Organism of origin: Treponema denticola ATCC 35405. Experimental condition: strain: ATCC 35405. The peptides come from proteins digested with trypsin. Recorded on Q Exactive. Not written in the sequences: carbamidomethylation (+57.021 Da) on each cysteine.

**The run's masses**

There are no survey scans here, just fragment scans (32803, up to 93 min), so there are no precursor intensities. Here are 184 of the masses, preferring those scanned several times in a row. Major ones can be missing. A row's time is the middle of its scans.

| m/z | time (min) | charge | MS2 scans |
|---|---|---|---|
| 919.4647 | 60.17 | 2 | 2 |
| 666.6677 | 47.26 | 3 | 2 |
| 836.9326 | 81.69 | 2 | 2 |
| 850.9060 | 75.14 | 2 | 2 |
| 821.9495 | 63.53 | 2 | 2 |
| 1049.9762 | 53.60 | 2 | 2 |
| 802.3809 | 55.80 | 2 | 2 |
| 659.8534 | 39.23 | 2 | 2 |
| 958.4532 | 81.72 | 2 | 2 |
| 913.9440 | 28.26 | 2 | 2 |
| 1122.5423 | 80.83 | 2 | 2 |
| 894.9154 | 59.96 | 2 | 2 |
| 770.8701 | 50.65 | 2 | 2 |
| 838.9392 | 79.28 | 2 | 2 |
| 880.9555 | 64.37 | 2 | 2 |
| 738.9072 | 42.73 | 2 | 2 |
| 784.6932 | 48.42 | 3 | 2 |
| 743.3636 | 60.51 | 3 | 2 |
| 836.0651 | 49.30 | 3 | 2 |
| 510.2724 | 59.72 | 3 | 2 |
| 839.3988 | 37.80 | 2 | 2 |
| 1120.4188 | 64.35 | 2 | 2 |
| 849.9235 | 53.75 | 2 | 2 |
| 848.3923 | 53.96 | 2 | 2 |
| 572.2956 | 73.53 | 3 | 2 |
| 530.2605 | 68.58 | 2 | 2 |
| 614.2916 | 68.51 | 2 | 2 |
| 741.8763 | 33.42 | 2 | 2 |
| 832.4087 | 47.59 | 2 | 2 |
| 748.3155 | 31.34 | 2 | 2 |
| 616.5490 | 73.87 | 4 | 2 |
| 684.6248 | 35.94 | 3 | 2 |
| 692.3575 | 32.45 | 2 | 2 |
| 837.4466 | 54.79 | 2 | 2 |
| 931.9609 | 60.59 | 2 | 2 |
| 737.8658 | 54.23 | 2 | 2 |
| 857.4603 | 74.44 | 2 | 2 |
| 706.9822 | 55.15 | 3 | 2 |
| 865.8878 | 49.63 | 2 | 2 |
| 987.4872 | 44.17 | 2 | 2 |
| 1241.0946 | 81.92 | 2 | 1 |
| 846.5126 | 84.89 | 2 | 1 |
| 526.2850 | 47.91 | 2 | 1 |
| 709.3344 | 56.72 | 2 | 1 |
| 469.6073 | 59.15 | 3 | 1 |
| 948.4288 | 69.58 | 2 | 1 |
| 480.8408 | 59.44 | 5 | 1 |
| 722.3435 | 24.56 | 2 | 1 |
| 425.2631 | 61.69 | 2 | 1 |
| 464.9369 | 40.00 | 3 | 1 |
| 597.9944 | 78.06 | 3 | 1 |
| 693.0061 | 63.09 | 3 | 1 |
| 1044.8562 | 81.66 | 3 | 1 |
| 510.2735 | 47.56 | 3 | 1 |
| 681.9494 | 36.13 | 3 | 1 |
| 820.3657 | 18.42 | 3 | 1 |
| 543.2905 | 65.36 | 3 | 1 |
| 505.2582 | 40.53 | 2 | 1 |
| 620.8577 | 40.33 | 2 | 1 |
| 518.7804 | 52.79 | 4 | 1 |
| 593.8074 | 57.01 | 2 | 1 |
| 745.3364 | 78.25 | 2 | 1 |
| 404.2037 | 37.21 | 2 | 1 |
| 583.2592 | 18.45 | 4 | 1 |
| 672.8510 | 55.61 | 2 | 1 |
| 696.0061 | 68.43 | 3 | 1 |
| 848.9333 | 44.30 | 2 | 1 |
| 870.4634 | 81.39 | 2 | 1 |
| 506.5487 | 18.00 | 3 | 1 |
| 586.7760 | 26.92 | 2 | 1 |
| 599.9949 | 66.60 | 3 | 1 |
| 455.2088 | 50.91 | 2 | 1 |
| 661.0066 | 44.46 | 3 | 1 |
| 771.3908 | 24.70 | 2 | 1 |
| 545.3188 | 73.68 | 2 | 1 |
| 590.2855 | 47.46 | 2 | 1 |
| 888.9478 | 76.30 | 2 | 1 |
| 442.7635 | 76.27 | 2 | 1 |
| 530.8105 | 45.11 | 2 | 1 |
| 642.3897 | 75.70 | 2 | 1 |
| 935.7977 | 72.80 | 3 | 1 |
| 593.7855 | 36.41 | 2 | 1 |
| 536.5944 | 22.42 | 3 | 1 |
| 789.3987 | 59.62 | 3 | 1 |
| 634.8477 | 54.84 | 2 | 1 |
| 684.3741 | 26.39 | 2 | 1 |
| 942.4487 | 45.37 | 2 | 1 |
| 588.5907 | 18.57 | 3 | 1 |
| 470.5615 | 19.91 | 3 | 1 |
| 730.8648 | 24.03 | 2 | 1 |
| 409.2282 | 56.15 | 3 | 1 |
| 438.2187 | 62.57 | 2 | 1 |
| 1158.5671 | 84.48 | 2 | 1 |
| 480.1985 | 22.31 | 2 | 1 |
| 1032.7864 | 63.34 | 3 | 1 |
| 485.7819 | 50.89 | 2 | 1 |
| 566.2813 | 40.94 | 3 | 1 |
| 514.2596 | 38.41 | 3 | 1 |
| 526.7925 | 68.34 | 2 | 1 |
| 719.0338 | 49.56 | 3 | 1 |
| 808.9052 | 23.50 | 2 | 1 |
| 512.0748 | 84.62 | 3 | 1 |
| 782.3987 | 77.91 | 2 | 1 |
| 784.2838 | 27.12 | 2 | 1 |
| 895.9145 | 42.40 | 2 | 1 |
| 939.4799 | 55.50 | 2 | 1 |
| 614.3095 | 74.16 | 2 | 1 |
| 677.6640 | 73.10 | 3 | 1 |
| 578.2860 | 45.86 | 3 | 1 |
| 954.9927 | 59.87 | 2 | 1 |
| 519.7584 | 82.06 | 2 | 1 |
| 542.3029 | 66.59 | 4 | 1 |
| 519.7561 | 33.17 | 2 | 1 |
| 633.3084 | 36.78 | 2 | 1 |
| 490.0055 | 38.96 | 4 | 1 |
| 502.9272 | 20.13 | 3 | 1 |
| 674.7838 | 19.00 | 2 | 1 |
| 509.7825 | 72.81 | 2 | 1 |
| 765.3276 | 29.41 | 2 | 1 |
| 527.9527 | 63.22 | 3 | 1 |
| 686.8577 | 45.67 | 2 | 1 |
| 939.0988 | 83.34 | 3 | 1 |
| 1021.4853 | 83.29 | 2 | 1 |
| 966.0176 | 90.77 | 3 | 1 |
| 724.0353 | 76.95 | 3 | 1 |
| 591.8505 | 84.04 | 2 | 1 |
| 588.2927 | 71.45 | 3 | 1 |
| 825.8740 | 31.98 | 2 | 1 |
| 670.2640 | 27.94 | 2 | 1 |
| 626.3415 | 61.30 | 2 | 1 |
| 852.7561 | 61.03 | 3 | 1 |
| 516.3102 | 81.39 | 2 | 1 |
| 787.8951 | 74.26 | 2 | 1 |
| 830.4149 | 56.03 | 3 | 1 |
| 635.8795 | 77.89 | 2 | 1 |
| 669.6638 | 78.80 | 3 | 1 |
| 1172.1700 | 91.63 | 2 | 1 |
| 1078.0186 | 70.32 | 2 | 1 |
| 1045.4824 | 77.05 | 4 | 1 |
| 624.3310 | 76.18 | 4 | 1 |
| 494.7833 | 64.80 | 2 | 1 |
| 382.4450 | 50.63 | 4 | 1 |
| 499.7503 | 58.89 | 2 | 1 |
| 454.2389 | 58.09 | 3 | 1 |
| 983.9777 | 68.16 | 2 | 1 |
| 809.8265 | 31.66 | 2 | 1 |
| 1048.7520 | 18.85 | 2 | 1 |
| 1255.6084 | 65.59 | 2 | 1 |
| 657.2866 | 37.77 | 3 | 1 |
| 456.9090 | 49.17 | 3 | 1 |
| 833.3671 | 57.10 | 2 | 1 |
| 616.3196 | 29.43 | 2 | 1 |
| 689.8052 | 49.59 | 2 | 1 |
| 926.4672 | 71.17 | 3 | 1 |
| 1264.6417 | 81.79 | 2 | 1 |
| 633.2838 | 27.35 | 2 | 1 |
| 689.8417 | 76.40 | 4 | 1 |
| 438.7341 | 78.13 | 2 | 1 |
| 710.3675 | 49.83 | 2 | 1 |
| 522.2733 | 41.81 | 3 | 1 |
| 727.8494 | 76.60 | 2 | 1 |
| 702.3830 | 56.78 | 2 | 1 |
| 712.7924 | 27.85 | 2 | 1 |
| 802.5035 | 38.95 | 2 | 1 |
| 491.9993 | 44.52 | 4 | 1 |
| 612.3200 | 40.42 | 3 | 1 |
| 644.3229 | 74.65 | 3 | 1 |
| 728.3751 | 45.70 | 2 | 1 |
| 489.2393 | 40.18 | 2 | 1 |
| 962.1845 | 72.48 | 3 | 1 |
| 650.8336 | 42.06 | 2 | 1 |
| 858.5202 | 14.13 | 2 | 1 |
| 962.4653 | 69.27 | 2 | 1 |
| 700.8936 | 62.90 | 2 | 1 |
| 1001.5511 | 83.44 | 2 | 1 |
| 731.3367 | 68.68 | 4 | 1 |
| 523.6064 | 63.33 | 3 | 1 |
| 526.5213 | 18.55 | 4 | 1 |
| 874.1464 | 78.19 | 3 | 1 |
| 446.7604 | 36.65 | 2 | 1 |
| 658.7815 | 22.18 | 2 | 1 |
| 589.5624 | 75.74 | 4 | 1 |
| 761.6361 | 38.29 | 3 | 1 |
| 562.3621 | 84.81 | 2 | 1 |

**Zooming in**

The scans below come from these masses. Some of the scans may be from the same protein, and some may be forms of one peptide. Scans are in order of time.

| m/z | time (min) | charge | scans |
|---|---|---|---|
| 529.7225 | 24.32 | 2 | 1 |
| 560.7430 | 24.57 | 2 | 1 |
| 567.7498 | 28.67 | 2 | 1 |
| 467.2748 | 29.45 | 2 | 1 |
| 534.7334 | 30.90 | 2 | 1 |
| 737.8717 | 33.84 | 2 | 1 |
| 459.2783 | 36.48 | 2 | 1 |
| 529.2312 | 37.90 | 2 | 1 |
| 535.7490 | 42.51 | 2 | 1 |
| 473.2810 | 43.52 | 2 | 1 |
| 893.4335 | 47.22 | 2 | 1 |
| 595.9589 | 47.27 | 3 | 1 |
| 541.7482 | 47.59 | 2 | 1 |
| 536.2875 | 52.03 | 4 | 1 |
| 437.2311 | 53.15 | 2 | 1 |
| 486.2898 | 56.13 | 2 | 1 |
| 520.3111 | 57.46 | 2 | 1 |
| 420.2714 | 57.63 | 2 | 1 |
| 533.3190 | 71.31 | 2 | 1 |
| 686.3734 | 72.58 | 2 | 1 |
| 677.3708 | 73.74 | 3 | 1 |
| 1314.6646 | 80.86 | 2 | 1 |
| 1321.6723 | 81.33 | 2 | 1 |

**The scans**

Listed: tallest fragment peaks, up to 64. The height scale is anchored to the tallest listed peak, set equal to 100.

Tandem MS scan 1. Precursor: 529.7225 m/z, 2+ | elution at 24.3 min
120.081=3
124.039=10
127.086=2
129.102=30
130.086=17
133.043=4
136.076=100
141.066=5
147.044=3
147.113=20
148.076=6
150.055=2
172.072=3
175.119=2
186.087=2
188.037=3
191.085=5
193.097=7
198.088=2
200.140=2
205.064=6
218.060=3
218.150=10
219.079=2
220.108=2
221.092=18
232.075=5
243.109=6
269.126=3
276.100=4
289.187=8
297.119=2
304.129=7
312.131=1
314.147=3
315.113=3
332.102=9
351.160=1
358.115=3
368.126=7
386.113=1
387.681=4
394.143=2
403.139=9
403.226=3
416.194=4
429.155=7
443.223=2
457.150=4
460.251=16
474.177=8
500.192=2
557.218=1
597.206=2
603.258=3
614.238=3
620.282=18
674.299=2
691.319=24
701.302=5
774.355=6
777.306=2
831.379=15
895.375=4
Call: YGM(ox)ACGNAAK 99%
Source protein: Glycine reductase complex selenoprotein GrdB2 (grdB-2, Q73KU8)
Annotated peaks: 129.102 y1-H2O, 130.086 y1-NH3, 133.043 imm C(cam), 136.076 imm Y, 147.113 y1, 172.072 internal GN, 186.087 internal NA, 191.085 internal M(ox)A-CO, 193.097 a2, 200.140 y2-H2O, 205.064 internal GM(ox), 218.060 internal CG, 218.150 y2, 219.079 internal M(ox)A, 221.092 b2, 232.075 internal AC, 243.109 internal GNA, 276.100 internal GM(ox)A, 289.187 y3, 304.129 b3-CH4SO, 314.147 internal GNAA, 332.102 internal CGN, 368.126 b3, 403.139 internal ACGN, 403.226 y4, 443.223 y5-NH3, 460.251 y5, 603.258 y6-NH3, 620.282 y6, 674.299 y7-NH3, 691.319 y7, 774.355 y8-CH4SO, 831.379 y9-CH4SO, 895.375 y9

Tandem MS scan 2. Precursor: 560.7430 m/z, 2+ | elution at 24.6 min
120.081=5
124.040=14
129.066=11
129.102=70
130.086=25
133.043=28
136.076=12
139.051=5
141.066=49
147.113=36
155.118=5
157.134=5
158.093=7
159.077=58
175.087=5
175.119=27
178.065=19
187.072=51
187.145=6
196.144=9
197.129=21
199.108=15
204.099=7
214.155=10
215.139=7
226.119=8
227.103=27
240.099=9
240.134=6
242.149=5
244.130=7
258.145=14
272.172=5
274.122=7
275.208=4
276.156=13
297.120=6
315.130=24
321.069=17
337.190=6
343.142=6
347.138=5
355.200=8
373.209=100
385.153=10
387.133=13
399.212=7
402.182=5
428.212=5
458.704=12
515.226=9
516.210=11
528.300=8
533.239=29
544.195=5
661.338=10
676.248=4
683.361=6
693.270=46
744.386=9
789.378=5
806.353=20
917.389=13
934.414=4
Call: GEQICCPEK 99%
Source protein: Glycine reductase complex selenoprotein GrdB2 (grdB-2, Q73KU8)
Annotated peaks: 129.102 y1-H2O, 130.086 y1-NH3, 133.043 imm C(cam), 147.113 y1, 159.077 a2, 187.072 b2, 199.108 internal PE-CO, 214.155 internal QI-CO, 227.103 internal PE, 242.149 internal QI, 258.145 y2-H2O, 274.122 internal IC, 276.156 y2, 297.120 b3-H2O, 315.130 b3, 321.069 internal CC, 347.138 y5++, 355.200 y3-H2O, 373.209 y3, 387.133 internal CPE, 402.182 internal QIC, 428.212 b4, 458.704 y7-H2O++, 515.226 y4-H2O, 516.210 y4-NH3, 533.239 y4, 676.248 y5-NH3, 693.270 y5, 806.353 y6, 917.389 y7-NH3, 934.414 y7

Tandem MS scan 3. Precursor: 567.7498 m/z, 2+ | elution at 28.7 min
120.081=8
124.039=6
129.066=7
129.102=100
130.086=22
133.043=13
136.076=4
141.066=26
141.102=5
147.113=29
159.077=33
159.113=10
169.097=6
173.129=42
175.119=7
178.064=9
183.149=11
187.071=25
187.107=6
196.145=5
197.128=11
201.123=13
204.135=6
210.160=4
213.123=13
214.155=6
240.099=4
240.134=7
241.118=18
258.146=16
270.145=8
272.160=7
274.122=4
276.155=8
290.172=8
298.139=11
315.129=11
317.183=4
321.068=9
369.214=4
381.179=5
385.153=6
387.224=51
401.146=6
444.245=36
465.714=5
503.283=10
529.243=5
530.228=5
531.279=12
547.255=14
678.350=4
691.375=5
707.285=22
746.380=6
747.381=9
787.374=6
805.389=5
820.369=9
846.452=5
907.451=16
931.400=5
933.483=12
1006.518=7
Against scan 2, the neutral mass is about 14.01 Da heavier. Recurring here: that scan's b2, b3 and y1. Shifted by that mass: that scan's y2 to 290.172, y3 to 387.224, y4 to 547.255, y5 to 707.285, y6 to 820.369.
Call: GEQICCPE(me)K 90%
Source protein: Glycine reductase complex selenoprotein GrdB2 (grdB-2, Q73KU8)
Annotated peaks: 129.102 y1-H2O, 130.086 y1-NH3, 133.043 imm C(cam), 147.113 y1, 159.077 a2, 187.071 b2, 272.160 y2-H2O, 290.172 y2, 315.129 b3, 369.214 y3-H2O, 387.224 y3, 401.146 internal CPE(me), 465.714 y7-H2O++, 529.243 y4-H2O, 530.228 y4-NH3, 547.255 y4, 707.285 y5, 820.369 y6, 931.400 y7-NH3

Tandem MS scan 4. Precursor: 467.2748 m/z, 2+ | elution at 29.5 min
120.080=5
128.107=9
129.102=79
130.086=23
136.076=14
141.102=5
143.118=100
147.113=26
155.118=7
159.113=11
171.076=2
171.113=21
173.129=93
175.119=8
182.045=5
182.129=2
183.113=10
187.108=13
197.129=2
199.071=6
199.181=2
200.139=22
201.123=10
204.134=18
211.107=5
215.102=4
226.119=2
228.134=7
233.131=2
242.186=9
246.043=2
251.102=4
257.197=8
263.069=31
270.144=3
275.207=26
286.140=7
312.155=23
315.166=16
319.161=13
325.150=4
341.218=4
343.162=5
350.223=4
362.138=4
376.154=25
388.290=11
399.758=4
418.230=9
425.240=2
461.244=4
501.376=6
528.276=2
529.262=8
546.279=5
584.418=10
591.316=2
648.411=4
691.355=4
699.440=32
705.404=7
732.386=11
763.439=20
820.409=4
Call: AVDM(ox)LIKK 99%
Source protein: Glycine reductase complex selenoprotein GrdB2 (grdB-2, Q73KU8)
Annotated peaks: 129.102 y1-H2O, 130.086 y1-NH3, 143.118 a2, 147.113 y1, 171.113 b2, 257.197 y2-H2O, 275.207 y2, 286.140 b3, 362.138 internal VDM(ox), 376.154 internal DM(ox)L, 388.290 y3, 501.376 y4, 648.411 y5, 699.440 y6-CH4SO, 763.439 y6

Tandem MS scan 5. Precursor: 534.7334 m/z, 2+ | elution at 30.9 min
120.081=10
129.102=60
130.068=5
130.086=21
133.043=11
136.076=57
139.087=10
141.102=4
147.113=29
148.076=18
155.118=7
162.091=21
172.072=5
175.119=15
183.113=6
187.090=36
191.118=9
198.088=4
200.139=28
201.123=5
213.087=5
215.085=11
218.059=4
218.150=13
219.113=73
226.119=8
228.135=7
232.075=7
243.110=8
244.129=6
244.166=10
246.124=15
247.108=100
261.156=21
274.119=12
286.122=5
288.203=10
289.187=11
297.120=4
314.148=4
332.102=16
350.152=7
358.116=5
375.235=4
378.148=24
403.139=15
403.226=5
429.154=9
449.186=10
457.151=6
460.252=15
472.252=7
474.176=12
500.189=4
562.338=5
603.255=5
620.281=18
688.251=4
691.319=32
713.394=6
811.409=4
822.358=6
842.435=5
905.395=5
Compared with scan 1, the neutral mass is about 10.02 Da heavier. Shared peaks include that scan's y1, y2, y3, y4, y5, y6 and y7. Shifted by that mass: that scan's b3 to 378.148.
Call: (+26)-YGMACGNAAK 80%
Source protein: Glycine reductase complex selenoprotein GrdB2 (grdB-2, Q73KU8), if the peptide is right
Annotated peaks: 129.102 y1-H2O, 130.086 y1-NH3, 133.043 imm C(cam), 136.076 imm Y, 147.113 y1, 162.091 a1, 172.072 internal GN, 200.139 y2-H2O, 201.123 y2-NH3, 218.059 internal CG, 218.150 y2, 219.113 a2, 232.075 internal AC, 243.110 internal GNA, 247.108 b2, 289.187 y3, 314.148 internal GNAA, 332.102 internal CGN, 350.152 a3, 378.148 b3, 403.139 internal ACGN, 403.226 y4, 449.186 b4, 460.252 y5, 603.255 y6-NH3, 620.281 y6, 691.319 y7, 822.358 y8

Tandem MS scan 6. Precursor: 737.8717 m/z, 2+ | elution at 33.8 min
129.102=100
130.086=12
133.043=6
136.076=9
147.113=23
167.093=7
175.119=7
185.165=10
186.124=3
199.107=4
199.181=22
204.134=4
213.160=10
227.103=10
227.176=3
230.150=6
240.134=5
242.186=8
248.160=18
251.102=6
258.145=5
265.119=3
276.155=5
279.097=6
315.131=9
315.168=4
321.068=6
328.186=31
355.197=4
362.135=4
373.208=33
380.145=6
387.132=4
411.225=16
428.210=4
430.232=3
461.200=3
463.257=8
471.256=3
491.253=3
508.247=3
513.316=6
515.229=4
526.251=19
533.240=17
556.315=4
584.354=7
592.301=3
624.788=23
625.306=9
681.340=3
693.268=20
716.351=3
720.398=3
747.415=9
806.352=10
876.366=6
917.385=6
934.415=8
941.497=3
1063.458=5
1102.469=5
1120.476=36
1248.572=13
Compared with scan 2, the neutral mass is about 354.26 Da heavier. Shared peaks include scan 2's y1, y2, y3, y4, y5, y6 and y7.
Call: LLKGEQICCPEK 99%
Source protein: Glycine reductase complex selenoprotein GrdB2 (grdB-2, Q73KU8)
Annotated peaks: 129.102 y1-H2O, 130.086 y1-NH3, 133.043 imm C(cam), 147.113 y1, 199.181 a2, 227.176 b2, 258.145 y2-H2O, 276.155 y2, 315.131 internal GEQ, 315.168 internal KGE, 355.197 y3-H2O, 373.208 y3, 387.132 internal CPE, 515.229 y4-H2O, 533.240 y4, 624.788 y10++, 681.340 y11++, 693.268 y5, 806.352 y6, 917.385 y7-NH3, 934.415 y7, 1063.458 y8, 1102.469 y9-H2O, 1120.476 y9, 1248.572 y10

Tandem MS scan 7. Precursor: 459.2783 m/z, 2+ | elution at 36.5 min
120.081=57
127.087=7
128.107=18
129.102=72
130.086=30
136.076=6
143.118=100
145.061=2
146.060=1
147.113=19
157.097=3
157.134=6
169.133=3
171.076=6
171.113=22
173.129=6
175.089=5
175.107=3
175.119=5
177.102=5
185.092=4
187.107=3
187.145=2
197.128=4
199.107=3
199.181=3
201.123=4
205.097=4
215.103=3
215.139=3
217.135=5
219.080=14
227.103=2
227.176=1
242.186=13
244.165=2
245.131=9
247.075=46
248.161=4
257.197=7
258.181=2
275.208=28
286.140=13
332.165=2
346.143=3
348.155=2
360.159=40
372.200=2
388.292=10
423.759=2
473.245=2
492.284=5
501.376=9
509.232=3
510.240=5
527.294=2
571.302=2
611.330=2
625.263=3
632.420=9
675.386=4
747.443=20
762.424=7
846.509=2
Compared with scan 4, this peptide measures about 15.99 Da lighter. Recurring here: that scan's b2, b3, y1, y2, y3 and y4. Shifted by that mass: scan 4's y5 to 632.420, y6 to 747.443.
Call: AVDMLIKK 99%
Source protein: Glycine reductase complex selenoprotein GrdB2 (grdB-2, Q73KU8)
Annotated peaks: 129.102 y1-H2O, 130.086 y1-NH3, 143.118 a2, 147.113 y1, 171.113 b2, 257.197 y2-H2O, 258.181 y2-NH3, 275.208 y2, 286.140 b3, 346.143 internal VDM, 360.159 internal DML, 388.292 y3, 423.759 y7++, 473.245 internal DMLI, 501.376 y4, 632.420 y5, 747.443 y6, 846.509 y7

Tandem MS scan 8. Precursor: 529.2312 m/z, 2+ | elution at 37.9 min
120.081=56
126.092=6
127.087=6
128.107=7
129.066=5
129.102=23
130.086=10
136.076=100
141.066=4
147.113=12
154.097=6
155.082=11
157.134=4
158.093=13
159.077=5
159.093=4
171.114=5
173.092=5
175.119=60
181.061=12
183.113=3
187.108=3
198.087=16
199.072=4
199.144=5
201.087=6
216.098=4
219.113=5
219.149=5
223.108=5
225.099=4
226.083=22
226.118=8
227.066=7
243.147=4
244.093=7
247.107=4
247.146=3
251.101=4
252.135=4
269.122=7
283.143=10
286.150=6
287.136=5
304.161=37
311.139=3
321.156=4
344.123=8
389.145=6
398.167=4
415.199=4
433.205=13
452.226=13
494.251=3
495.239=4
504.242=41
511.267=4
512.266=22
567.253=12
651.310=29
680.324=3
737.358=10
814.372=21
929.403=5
Call: QN(deam)YFAEER 98%
Source protein: Glycine reductase complex selenoprotein GrdB2 (grdB-2, Q73KU8)
Annotated peaks: 120.081 imm F, 136.076 imm Y, 158.093 y1-NH3, 173.092 internal AE-CO, 175.119 y1, 201.087 internal AE, 216.098 a2, 219.113 internal FA, 226.083 b2-H2O, 227.066 b2-NH3, 244.093 b2, 283.143 internal YF-CO, 286.150 y2-H2O, 287.136 y2-NH3, 304.161 y2, 311.139 internal YF, 389.145 b3-H2O, 433.205 y3, 504.242 y4, 651.310 y5, 814.372 y6, 929.403 y7

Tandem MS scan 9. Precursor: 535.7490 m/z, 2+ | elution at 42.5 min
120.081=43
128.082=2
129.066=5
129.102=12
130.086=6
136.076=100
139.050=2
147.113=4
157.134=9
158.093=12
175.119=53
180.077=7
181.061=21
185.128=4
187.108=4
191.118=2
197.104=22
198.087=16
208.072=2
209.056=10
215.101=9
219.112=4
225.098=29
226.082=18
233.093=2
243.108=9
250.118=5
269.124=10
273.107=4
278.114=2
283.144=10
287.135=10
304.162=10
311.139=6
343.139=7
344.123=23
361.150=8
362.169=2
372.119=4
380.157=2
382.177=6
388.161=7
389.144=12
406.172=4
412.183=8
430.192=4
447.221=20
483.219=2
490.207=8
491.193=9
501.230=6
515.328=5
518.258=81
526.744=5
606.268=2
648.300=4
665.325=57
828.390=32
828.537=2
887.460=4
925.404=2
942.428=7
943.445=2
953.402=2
Compared with scan 8, this peptide measures about 13.04 Da heavier. Recurring here: scan 8's y1 and y2. Shifted by that mass: that scan's y7 to 942.428.
Call: QNYFAE(me)ER 90%
Source protein: Glycine reductase complex selenoprotein GrdB2 (grdB-2, Q73KU8)
Annotated peaks: 120.081 imm F, 136.076 imm Y, 158.093 y1-NH3, 175.119 y1, 187.108 internal AE(me)-CO, 191.118 internal FA-CO, 215.101 internal AE(me), 219.112 internal FA, 225.098 b2-H2O, 226.082 b2-NH3, 243.108 b2, 250.118 internal NY-CO, 273.107 internal E(me)E, 278.114 internal NY, 283.144 internal YF-CO, 287.135 y2-NH3, 304.162 y2, 311.139 internal YF, 362.169 internal FAE(me), 382.177 internal YFA, 388.161 b3-H2O, 389.144 b3-NH3, 406.172 b3, 430.192 y3-NH3, 447.221 y3, 501.230 y4-NH3, 518.258 y4, 526.744 parent-H2O++, 606.268 b5-H2O, 648.300 y5-NH3, 665.325 y5, 828.390 y6, 925.404 y7-NH3, 942.428 y7

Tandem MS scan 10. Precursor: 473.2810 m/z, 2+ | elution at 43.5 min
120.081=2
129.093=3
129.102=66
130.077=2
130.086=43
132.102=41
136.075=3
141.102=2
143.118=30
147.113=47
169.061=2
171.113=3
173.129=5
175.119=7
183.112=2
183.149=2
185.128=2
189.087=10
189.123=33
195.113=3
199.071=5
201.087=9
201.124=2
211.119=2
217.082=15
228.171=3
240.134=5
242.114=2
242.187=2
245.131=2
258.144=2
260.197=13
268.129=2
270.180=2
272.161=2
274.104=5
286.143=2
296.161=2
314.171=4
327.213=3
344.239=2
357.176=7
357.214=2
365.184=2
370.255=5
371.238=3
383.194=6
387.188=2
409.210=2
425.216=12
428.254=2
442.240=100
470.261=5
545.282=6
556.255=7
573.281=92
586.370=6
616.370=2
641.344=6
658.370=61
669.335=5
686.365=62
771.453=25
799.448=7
Call: RAVDMLIK 85%
Source protein: Glycine reductase complex selenoprotein GrdB2 (grdB-2, Q73KU8)
Annotated peaks: 129.102 y1-H2O, 130.086 y1-NH3, 143.118 internal AV-CO, 147.113 y1, 171.113 internal AV, 211.119 b2-NH3, 242.187 y2-H2O, 245.131 internal ML, 260.197 y2, 327.213 b3, 425.216 b4-NH3, 442.240 b4, 545.282 a5, 556.255 b5-NH3, 573.281 b5, 658.370 a6, 669.335 b6-NH3, 686.365 b6, 771.453 a7, 799.448 b7

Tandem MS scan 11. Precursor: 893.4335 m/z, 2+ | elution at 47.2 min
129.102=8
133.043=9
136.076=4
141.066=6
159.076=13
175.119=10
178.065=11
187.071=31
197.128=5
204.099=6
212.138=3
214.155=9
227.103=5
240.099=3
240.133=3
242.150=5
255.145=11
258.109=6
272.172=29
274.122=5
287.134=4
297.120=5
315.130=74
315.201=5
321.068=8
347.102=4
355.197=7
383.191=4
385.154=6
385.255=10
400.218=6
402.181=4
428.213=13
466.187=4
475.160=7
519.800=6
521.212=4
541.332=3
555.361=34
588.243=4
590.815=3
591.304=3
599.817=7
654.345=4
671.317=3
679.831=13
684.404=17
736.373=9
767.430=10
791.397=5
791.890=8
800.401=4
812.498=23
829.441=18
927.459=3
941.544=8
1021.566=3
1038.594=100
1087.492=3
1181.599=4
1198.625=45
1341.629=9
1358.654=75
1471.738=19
Compared with scan 2, this peptide measures about 665.38 Da heavier. The peaks in common include that scan's b2, b3 and b4. Moved by the same mass: scan 2's y1 to 812.498 (y7 here), y2 to 941.544 (y8 here), y3 to 1038.594 (y9 here), y4 to 1198.625 (y10 here), y5 to 1358.654 (y11 here).
Call: GEQICCPEKEGLLPR 99%
Source protein: Glycine reductase complex selenoprotein GrdB2 (grdB-2, Q73KU8)
Annotated peaks: 133.043 imm C(cam), 159.076 a2, 175.119 y1, 187.071 b2, 214.155 internal QI-CO, 227.103 internal PE, 240.099 internal EQ-H2O, 242.150 internal QI, 255.145 y2-NH3, 258.109 internal EQ, 272.172 y2, 274.122 internal IC, 287.134 a3, 297.120 b3-H2O, 315.130 b3, 321.068 internal CC, 355.197 internal PEK, 385.255 y3, 400.218 a4, 402.181 internal QIC, 428.213 b4, 519.800 y9++, 555.361 y5, 588.243 b5, 590.815 y10-H2O++, 591.304 y10-NH3++, 599.817 y10++, 654.345 internal PEKEGL, 671.317 y11-NH3++, 679.831 y11++, 684.404 y6, 736.373 y12++, 791.397 y13-H2O++, 791.890 y13-NH3++, 800.401 y13++, 812.498 y7, 941.544 y8, 1021.566 y9-NH3, 1038.594 y9, 1181.599 y10-NH3, 1198.625 y10, 1341.629 y11-NH3, 1358.654 y11, 1471.738 y12

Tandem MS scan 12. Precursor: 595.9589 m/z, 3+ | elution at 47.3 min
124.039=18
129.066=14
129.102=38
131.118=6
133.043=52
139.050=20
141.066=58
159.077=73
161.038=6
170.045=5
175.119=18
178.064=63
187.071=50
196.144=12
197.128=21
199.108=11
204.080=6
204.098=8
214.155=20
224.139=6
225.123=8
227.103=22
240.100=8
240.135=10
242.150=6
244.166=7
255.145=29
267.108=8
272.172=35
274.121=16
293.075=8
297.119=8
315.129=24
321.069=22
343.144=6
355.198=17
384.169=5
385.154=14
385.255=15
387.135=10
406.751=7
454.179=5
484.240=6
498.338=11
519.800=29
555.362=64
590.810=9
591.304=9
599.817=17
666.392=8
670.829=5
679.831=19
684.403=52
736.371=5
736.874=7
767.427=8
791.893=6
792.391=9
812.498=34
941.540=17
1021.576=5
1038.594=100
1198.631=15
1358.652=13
The same neutral mass as scan 11, at another charge and at about the same time. Recurring here: that scan's y8, y9, y9++, y10, y10++, y11, y11++ and y12++.
Call: GEQICCPEKEGLLPR 99%
Source protein: Glycine reductase complex selenoprotein GrdB2 (grdB-2, Q73KU8)
Annotated peaks: 133.043 imm C(cam), 159.077 a2, 175.119 y1, 187.071 b2, 199.108 internal PE-CO, 214.155 internal QI-CO, 227.103 internal PE, 242.150 internal QI, 255.145 y2-NH3, 272.172 y2, 274.121 internal IC, 293.075 internal CC-CO, 297.119 b3-H2O, 315.129 b3, 321.069 internal CC, 355.198 internal PEK, 385.255 y3, 387.135 internal CPE, 406.751 y7++, 484.240 internal PEKE, 498.338 y4, 519.800 y9++, 555.362 y5, 590.810 y10-H2O++, 591.304 y10-NH3++, 599.817 y10++, 666.392 y6-H2O, 670.829 y11-H2O++, 679.831 y11++, 684.403 y6, 736.371 y12++, 736.874 y12++ isotope, 791.893 y13-NH3++, 792.391 y13-NH3++ isotope, 812.498 y7, 941.540 y8, 1021.576 y9-NH3, 1038.594 y9, 1198.631 y10, 1358.652 y11

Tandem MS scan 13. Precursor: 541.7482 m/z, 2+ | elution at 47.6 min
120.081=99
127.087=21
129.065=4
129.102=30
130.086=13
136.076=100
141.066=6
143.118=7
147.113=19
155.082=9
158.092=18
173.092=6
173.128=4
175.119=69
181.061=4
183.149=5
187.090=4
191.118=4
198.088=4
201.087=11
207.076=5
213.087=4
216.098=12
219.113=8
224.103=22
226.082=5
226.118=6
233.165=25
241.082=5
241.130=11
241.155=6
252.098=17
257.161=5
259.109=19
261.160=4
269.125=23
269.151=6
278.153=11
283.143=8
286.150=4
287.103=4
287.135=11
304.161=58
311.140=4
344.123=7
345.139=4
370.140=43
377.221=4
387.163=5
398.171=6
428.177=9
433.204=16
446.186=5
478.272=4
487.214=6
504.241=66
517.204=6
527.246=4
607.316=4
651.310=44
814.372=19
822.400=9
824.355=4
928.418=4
Compared with scan 8, this peptide measures about 25.03 Da heavier. The peaks in common include that scan's y1, y2, y3, y4, y5 and y6. Moved by the same mass: that scan's b2 to 269.125.
Call: (+26)-QNYFAEER 90%
Source protein: Glycine reductase complex selenoprotein GrdB2 (grdB-2, Q73KU8)
Annotated peaks: 120.081 imm F, 127.087 a1, 136.076 imm Y, 155.082 b1, 158.092 y1-NH3, 173.092 internal AE-CO, 175.119 y1, 191.118 internal FA-CO, 201.087 internal AE, 219.113 internal FA, 241.130 a2, 252.098 b2-NH3, 269.125 b2, 283.143 internal YF-CO, 286.150 y2-H2O, 287.135 y2-NH3, 304.161 y2, 311.140 internal YF, 433.204 y3, 487.214 y4-NH3, 504.241 y4, 651.310 y5, 814.372 y6, 928.418 y7

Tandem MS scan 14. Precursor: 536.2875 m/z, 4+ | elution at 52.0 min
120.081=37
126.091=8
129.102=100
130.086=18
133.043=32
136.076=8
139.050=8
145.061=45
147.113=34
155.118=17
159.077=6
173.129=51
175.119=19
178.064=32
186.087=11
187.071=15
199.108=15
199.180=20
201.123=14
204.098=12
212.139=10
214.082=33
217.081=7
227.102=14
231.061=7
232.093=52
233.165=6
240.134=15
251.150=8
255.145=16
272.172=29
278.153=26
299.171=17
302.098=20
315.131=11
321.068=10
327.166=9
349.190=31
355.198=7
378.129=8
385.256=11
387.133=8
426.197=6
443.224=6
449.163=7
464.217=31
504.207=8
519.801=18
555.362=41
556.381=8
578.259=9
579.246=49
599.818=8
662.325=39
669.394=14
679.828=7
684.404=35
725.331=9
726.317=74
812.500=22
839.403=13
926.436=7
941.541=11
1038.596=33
Call: LLKGEQICCPEKEGLLPR isolated at M+2 99%
Source protein: Glycine reductase complex selenoprotein GrdB2 (grdB-2, Q73KU8)
Annotated peaks: 133.043 imm C(cam), 175.119 y1, 199.180 a2, 255.145 y2-NH3, 272.172 y2, 315.131 internal GEQ, 355.198 internal PEK, 385.256 y3, 387.133 internal CPE, 443.224 internal KGEQ, 519.801 y9++, 555.362 y5, 599.818 y10++, 669.394 b6, 679.828 y11++, 684.404 y6, 812.500 y7, 941.541 y8, 1038.596 y9

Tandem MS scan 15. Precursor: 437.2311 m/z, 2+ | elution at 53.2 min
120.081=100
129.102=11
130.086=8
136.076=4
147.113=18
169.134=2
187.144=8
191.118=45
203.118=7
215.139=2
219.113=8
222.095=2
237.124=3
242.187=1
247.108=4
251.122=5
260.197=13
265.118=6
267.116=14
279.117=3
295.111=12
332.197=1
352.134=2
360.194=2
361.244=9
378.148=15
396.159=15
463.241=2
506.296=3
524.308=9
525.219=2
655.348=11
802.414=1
Call: AFMYTIK 99%
Source protein: Glycine reductase complex selenoprotein GrdB2 (grdB-2, Q73KU8)
Annotated peaks: 120.081 imm F, 129.102 y1-H2O, 130.086 y1-NH3, 136.076 imm Y, 147.113 y1, 187.144 internal TI-CO, 191.118 a2, 215.139 internal TI, 219.113 b2, 237.124 internal YT-CO, 242.187 y2-H2O, 247.108 internal YT-H2O, 251.122 internal FM-CO, 260.197 y2, 265.118 internal YT, 267.116 internal MY-CO, 279.117 internal FM, 295.111 internal MY, 361.244 y3, 378.148 internal MYT-H2O, 396.159 internal MYT, 506.296 y4-H2O, 524.308 y4, 655.348 y5, 802.414 y6

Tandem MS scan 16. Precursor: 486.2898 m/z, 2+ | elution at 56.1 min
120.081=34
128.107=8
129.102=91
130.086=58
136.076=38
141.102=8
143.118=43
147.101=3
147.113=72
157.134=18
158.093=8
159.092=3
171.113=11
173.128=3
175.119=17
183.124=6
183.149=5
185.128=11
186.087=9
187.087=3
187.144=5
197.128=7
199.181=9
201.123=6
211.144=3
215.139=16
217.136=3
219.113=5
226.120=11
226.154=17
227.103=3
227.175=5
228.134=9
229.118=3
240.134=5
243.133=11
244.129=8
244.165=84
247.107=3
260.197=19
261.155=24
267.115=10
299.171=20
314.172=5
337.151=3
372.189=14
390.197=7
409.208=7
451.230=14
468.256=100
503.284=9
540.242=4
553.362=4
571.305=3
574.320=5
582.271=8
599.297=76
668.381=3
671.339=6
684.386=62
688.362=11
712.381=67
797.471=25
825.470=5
Relative to scan 10, the neutral mass is about 26.02 Da heavier. The peaks in common include scan 10's y1 and y2. Moved by the same mass: scan 10's b4 to 468.256, b5 to 599.297, b6 to 712.381, b7 to 825.470.
Call: (+26)-RAVDMLIK 85%
Source protein: Glycine reductase complex selenoprotein GrdB2 (grdB-2, Q73KU8)
Annotated peaks: 129.102 y1-H2O, 130.086 y1-NH3, 147.113 y1, 183.124 b1, 226.120 b4-NH3++, 260.197 y2, 451.230 b4-NH3, 468.256 b4, 571.305 a5, 582.271 b5-NH3, 599.297 b5, 684.386 a6, 712.381 b6, 797.471 a7, 825.470 b7

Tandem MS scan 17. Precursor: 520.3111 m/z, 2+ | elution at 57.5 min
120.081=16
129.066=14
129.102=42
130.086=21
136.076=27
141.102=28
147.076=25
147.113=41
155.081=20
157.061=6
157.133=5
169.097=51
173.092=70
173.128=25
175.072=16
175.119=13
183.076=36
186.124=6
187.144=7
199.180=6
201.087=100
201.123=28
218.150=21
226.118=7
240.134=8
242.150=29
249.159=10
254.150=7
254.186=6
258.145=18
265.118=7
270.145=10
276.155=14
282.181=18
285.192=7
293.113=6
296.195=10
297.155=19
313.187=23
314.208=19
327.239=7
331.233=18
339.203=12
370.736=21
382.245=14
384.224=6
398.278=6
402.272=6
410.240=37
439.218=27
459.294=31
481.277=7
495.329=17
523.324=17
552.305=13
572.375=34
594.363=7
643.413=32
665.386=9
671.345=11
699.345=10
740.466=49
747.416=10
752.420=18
Call: EAVPAIGALAK 99%
Source protein: Glycine reductase complex selenoprotein GrdB2 (grdB-2, Q73KU8)
Annotated peaks: 129.066 internal GA, 129.102 y1-H2O, 130.086 y1-NH3, 141.102 internal PA-CO, 147.113 y1, 169.097 internal PA, 173.092 a2, 183.076 b2-H2O, 201.087 b2, 201.123 y2-NH3, 218.150 y2, 242.150 internal AIG, 282.181 internal PAI, 313.187 internal AIGA, 314.208 y3-NH3, 331.233 y3, 339.203 internal AVPA, 370.736 y8++, 402.272 y4, 410.240 internal PAIGA, 459.294 y5, 523.324 internal PAIGAL, 572.375 y6, 643.413 y7, 740.466 y8

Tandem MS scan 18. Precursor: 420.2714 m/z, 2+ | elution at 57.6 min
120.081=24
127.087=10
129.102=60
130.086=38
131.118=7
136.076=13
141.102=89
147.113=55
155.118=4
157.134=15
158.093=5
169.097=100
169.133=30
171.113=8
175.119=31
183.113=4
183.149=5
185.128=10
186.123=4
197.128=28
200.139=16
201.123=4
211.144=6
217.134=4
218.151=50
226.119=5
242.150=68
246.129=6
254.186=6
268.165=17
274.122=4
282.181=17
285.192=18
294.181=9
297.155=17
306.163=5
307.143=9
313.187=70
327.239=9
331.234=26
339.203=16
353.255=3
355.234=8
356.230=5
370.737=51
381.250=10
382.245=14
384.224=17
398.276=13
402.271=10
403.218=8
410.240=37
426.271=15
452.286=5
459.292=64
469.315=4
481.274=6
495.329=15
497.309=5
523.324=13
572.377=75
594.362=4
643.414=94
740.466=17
Compared with scan 17, the neutral mass is about 200.08 Da lighter. The peaks in common include scan 17's y2, y3, y4, y5, y6, y7, y8 and y8++.
Call: VPAIGALAK 99%
Source protein: Glycine reductase complex selenoprotein GrdB2 (grdB-2, Q73KU8)
Annotated peaks: 129.102 y1-H2O, 130.086 y1-NH3, 141.102 internal PA-CO, 147.113 y1, 157.134 internal AI-CO, 169.097 internal PA, 169.133 a2, 171.113 internal IG, 185.128 internal AI, 197.128 b2, 200.139 y2-H2O, 201.123 y2-NH3, 218.151 y2, 242.150 internal AIG, 268.165 b3, 282.181 internal PAI, 313.187 internal AIGA, 331.234 y3, 339.203 internal PAIG, 353.255 a4, 355.234 internal IGAL, 370.737 y8++, 381.250 b4, 402.271 y4, 410.240 internal PAIGA, 459.292 y5, 523.324 internal PAIGAL, 572.377 y6, 643.414 y7, 740.466 y8

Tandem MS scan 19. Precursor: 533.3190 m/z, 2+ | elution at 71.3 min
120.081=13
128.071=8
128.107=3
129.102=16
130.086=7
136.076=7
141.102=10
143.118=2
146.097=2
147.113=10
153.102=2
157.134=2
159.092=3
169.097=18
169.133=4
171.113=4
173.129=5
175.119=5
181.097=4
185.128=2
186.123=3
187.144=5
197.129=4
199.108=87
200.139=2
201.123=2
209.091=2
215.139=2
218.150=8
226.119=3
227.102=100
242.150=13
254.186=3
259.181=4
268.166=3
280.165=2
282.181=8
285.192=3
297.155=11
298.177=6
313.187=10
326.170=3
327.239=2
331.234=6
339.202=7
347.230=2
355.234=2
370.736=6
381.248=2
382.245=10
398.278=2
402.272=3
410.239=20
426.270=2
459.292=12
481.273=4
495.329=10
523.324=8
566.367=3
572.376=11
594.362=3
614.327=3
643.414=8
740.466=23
Relative to scan 17, this peptide measures about 26.02 Da heavier. The peaks in common include scan 17's y2, y3, y4, y5, y6, y7, y8 and y8++. Shifted by that mass: scan 17's b2 to 227.102.
Call: (+26)-EAVPAIGALAK 85%
Source protein: Glycine reductase complex selenoprotein GrdB2 (grdB-2, Q73KU8)
Annotated peaks: 128.071 a1, 129.102 y1-H2O, 130.086 y1-NH3, 141.102 internal PA-CO, 143.118 internal AV-CO, 147.113 y1, 157.134 internal AI-CO, 169.097 internal PA, 169.133 internal VP-CO, 171.113 internal AV, 185.128 internal AI, 197.129 internal VP, 199.108 a2, 200.139 y2-H2O, 201.123 y2-NH3, 209.091 b2-H2O, 218.150 y2, 227.102 b2, 242.150 internal AIG, 268.166 internal AVP, 282.181 internal PAI, 298.177 a3, 313.187 internal AIGA, 326.170 b3, 331.234 y3, 339.202 internal AVPA, 355.234 internal IGAL, 370.736 y8++, 381.248 internal VPAI, 402.272 y4, 410.239 internal PAIGA, 459.292 y5, 523.324 internal PAIGAL, 572.376 y6, 643.414 y7, 740.466 y8

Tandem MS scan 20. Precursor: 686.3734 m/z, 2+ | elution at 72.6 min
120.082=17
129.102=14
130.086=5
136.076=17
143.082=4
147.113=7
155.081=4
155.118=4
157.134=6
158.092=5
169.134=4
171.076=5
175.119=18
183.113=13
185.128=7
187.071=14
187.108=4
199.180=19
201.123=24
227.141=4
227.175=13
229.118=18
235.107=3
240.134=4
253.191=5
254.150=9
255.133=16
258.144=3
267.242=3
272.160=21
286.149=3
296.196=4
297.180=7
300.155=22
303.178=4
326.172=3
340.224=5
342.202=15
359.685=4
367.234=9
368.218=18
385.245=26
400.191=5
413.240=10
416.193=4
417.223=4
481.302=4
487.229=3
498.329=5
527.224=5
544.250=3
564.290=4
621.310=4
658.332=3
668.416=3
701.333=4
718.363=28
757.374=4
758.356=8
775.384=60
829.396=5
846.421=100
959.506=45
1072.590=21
Call: ADLLIAGPGFNAGR 99%
Source protein: Glycine reductase complex selenoprotein GrdB2 (grdB-2, Q73KU8)
Annotated peaks: 120.082 imm F, 155.081 internal GP, 157.134 internal IA-CO, 158.092 y1-NH3, 175.119 y1, 185.128 internal IA, 187.071 b2, 199.180 internal LL-CO, 201.123 internal DL-CO, 227.175 internal LL, 229.118 internal DL, 272.160 a3, 286.149 y3-NH3, 300.155 b3, 303.178 y3, 342.202 internal DLL, 359.685 y7++, 385.245 a4, 400.191 y4-NH3, 413.240 b4, 416.193 internal PGFN, 417.223 y4, 487.229 internal PGFNA, 544.250 internal PGFNAG, 564.290 y5, 621.310 y6, 701.333 y7-NH3, 718.363 y7, 758.356 y8-NH3, 775.384 y8, 829.396 y9-NH3, 846.421 y9, 959.506 y10, 1072.590 y11

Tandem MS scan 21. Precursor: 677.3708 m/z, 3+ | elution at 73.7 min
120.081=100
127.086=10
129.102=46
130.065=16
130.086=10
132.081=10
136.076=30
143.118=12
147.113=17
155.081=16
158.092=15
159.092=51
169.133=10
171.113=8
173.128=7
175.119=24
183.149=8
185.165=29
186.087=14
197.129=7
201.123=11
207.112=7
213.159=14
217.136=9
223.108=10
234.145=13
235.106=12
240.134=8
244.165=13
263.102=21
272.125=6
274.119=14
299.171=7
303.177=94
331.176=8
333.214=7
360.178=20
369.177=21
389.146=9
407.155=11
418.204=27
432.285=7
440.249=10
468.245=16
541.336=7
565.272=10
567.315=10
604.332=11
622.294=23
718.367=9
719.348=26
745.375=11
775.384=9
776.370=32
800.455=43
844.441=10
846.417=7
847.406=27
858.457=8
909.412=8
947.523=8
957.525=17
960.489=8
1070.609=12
Call: VLTDTKADLLIAGPGFN(deam)AGR 99%
Source protein: Glycine reductase complex selenoprotein GrdB2 (grdB-2, Q73KU8)
Annotated peaks: 120.081 imm F, 127.086 internal GP-CO, 155.081 internal GP, 158.092 y1-NH3, 175.119 y1, 185.165 a2, 213.159 b2, 235.106 internal FN(deam)-CO, 263.102 internal FN(deam), 303.177 y3, 360.178 y7++, 418.204 y4, 565.272 y5, 622.294 y6, 719.348 y7, 776.370 y8, 844.441 b8, 847.406 y9, 957.525 b9, 960.489 y10, 1070.609 b10

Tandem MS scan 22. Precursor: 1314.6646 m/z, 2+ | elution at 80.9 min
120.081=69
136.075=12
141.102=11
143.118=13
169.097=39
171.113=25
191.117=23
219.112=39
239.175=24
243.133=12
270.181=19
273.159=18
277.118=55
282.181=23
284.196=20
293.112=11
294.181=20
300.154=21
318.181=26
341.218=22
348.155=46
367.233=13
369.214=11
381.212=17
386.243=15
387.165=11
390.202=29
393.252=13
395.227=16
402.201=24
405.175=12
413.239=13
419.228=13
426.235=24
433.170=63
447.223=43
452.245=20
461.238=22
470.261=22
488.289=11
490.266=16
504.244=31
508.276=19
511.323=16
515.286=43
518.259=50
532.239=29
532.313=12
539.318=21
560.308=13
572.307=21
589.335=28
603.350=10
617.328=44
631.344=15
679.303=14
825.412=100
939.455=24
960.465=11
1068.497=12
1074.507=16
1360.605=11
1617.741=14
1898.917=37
Call: VAFELGIPAISGLYEENPGYDVFK 99%
Source protein: Glycine reductase complex selenoprotein GrdB2 (grdB-2, Q73KU8)
Annotated peaks: 120.081 imm F, 136.075 imm Y, 143.118 a2, 171.113 b2, 282.181 internal IPA, 284.196 internal LGI, 294.181 y2, 300.154 internal ELG, 318.181 b3, 348.155 internal AFE, 369.214 internal PAIS, 390.202 internal FEL, 393.252 y3, 413.239 internal ELGI, 419.228 a4, 426.235 internal PAISG, 433.170 internal PGYD, 447.223 b4, 461.238 internal AFEL, 490.266 y4-H2O, 508.276 y4, 532.239 internal PGYDV, 532.313 a5, 539.318 internal PAISGL, 560.308 b5, 589.335 a6, 617.328 b6, 679.303 internal PGYDVF, 825.412 y7, 939.455 y8, 1068.497 y9, 1360.605 y11, 1617.741 y14, 1898.917 y17

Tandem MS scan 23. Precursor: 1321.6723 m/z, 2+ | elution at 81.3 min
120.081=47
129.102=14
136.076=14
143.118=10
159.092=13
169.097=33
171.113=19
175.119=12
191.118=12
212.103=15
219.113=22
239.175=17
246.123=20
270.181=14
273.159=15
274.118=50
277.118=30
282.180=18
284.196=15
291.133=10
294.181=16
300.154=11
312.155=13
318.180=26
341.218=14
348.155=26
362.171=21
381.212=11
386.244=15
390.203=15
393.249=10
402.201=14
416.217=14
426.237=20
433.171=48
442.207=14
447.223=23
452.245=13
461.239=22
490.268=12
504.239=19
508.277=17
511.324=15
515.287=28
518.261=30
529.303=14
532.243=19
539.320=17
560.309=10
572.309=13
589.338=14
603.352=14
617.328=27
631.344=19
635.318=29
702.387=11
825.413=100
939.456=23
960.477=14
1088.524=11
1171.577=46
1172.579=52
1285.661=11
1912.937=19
Call: VAFELGIPAISGLYEE(me)NPGYDVFK 20%; or VAFELGIPAISGLYE(me)ENPGYDVFK 15%
Source protein: Glycine reductase complex selenoprotein GrdB2 (grdB-2, Q73KU8), if the peptide is right
Annotated peaks under the best match: 120.081 imm F, 129.102 y1-H2O, 136.076 imm Y, 143.118 a2, 171.113 b2, 282.180 internal IPA, 284.196 internal LGI, 294.181 y2, 300.154 internal ELG, 318.180 b3, 348.155 internal AFE, 362.171 internal DVF, 390.203 internal FEL, 393.249 y3, 426.237 internal PAISG, 433.171 internal PGYD, 447.223 b4, 461.239 internal AFEL, 490.268 y4-H2O, 508.277 y4, 532.243 internal PGYDV, 539.320 internal PAISGL, 560.309 b5, 589.338 a6, 617.328 b6, 825.413 y7, 939.456 y8, 1912.937 y17

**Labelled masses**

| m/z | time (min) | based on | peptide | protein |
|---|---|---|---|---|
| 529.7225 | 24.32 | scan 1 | YGM(ox)ACGNAAK | grdB-2 |
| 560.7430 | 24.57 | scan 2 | GEQICCPEK | grdB-2 |
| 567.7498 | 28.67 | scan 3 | GEQICCPE(me)K | grdB-2 |
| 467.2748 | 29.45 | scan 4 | AVDM(ox)LIKK | grdB-2 |
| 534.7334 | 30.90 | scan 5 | (+26)-YGMACGNAAK (uncertain) | grdB-2, if the peptide is right |
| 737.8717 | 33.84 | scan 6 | LLKGEQICCPEK | grdB-2 |
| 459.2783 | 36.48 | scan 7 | AVDMLIKK | grdB-2 |
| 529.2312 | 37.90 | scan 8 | QN(deam)YFAEER | grdB-2 |
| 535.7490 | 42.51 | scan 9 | QNYFAE(me)ER | grdB-2 |
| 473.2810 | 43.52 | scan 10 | RAVDMLIK | grdB-2 |
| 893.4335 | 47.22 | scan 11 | GEQICCPEKEGLLPR | grdB-2 |
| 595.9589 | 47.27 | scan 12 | GEQICCPEKEGLLPR | grdB-2 |
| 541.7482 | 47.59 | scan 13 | (+26)-QNYFAEER | grdB-2 |
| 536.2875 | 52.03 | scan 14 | LLKGEQICCPEKEGLLPR isolated at M+2 | grdB-2 |
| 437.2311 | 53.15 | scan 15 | AFMYTIK | grdB-2 |
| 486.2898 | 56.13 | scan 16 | (+26)-RAVDMLIK | grdB-2 |
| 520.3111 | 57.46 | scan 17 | EAVPAIGALAK | grdB-2 |
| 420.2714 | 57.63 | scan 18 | VPAIGALAK | grdB-2 |
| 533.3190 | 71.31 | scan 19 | (+26)-EAVPAIGALAK | grdB-2 |
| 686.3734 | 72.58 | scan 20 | ADLLIAGPGFNAGR | grdB-2 |
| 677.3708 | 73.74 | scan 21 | VLTDTKADLLIAGPGFN(deam)AGR | grdB-2 |
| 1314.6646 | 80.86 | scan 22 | VAFELGIPAISGLYEENPGYDVFK | grdB-2 |
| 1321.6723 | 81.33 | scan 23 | VAFELGIPAISGLYEE(me)NPGYDVFK (only a guess) | grdB-2, if the peptide is right |

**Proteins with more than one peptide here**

- Scans 1, 2, 3, 4, 6, 7, 8, 9, 10, 11, 12, 13, 14, 15, 16, 17, 18, 19, 20, 21 and 22: 14 peptides of Glycine reductase complex selenoprotein GrdB2 (grdB-2, Q73KU8). These scans cover residues 74-134, 144-154, 156-173, 177-184 and 188-196 of its 431 residues. Scans 5 and 23 may belong here too.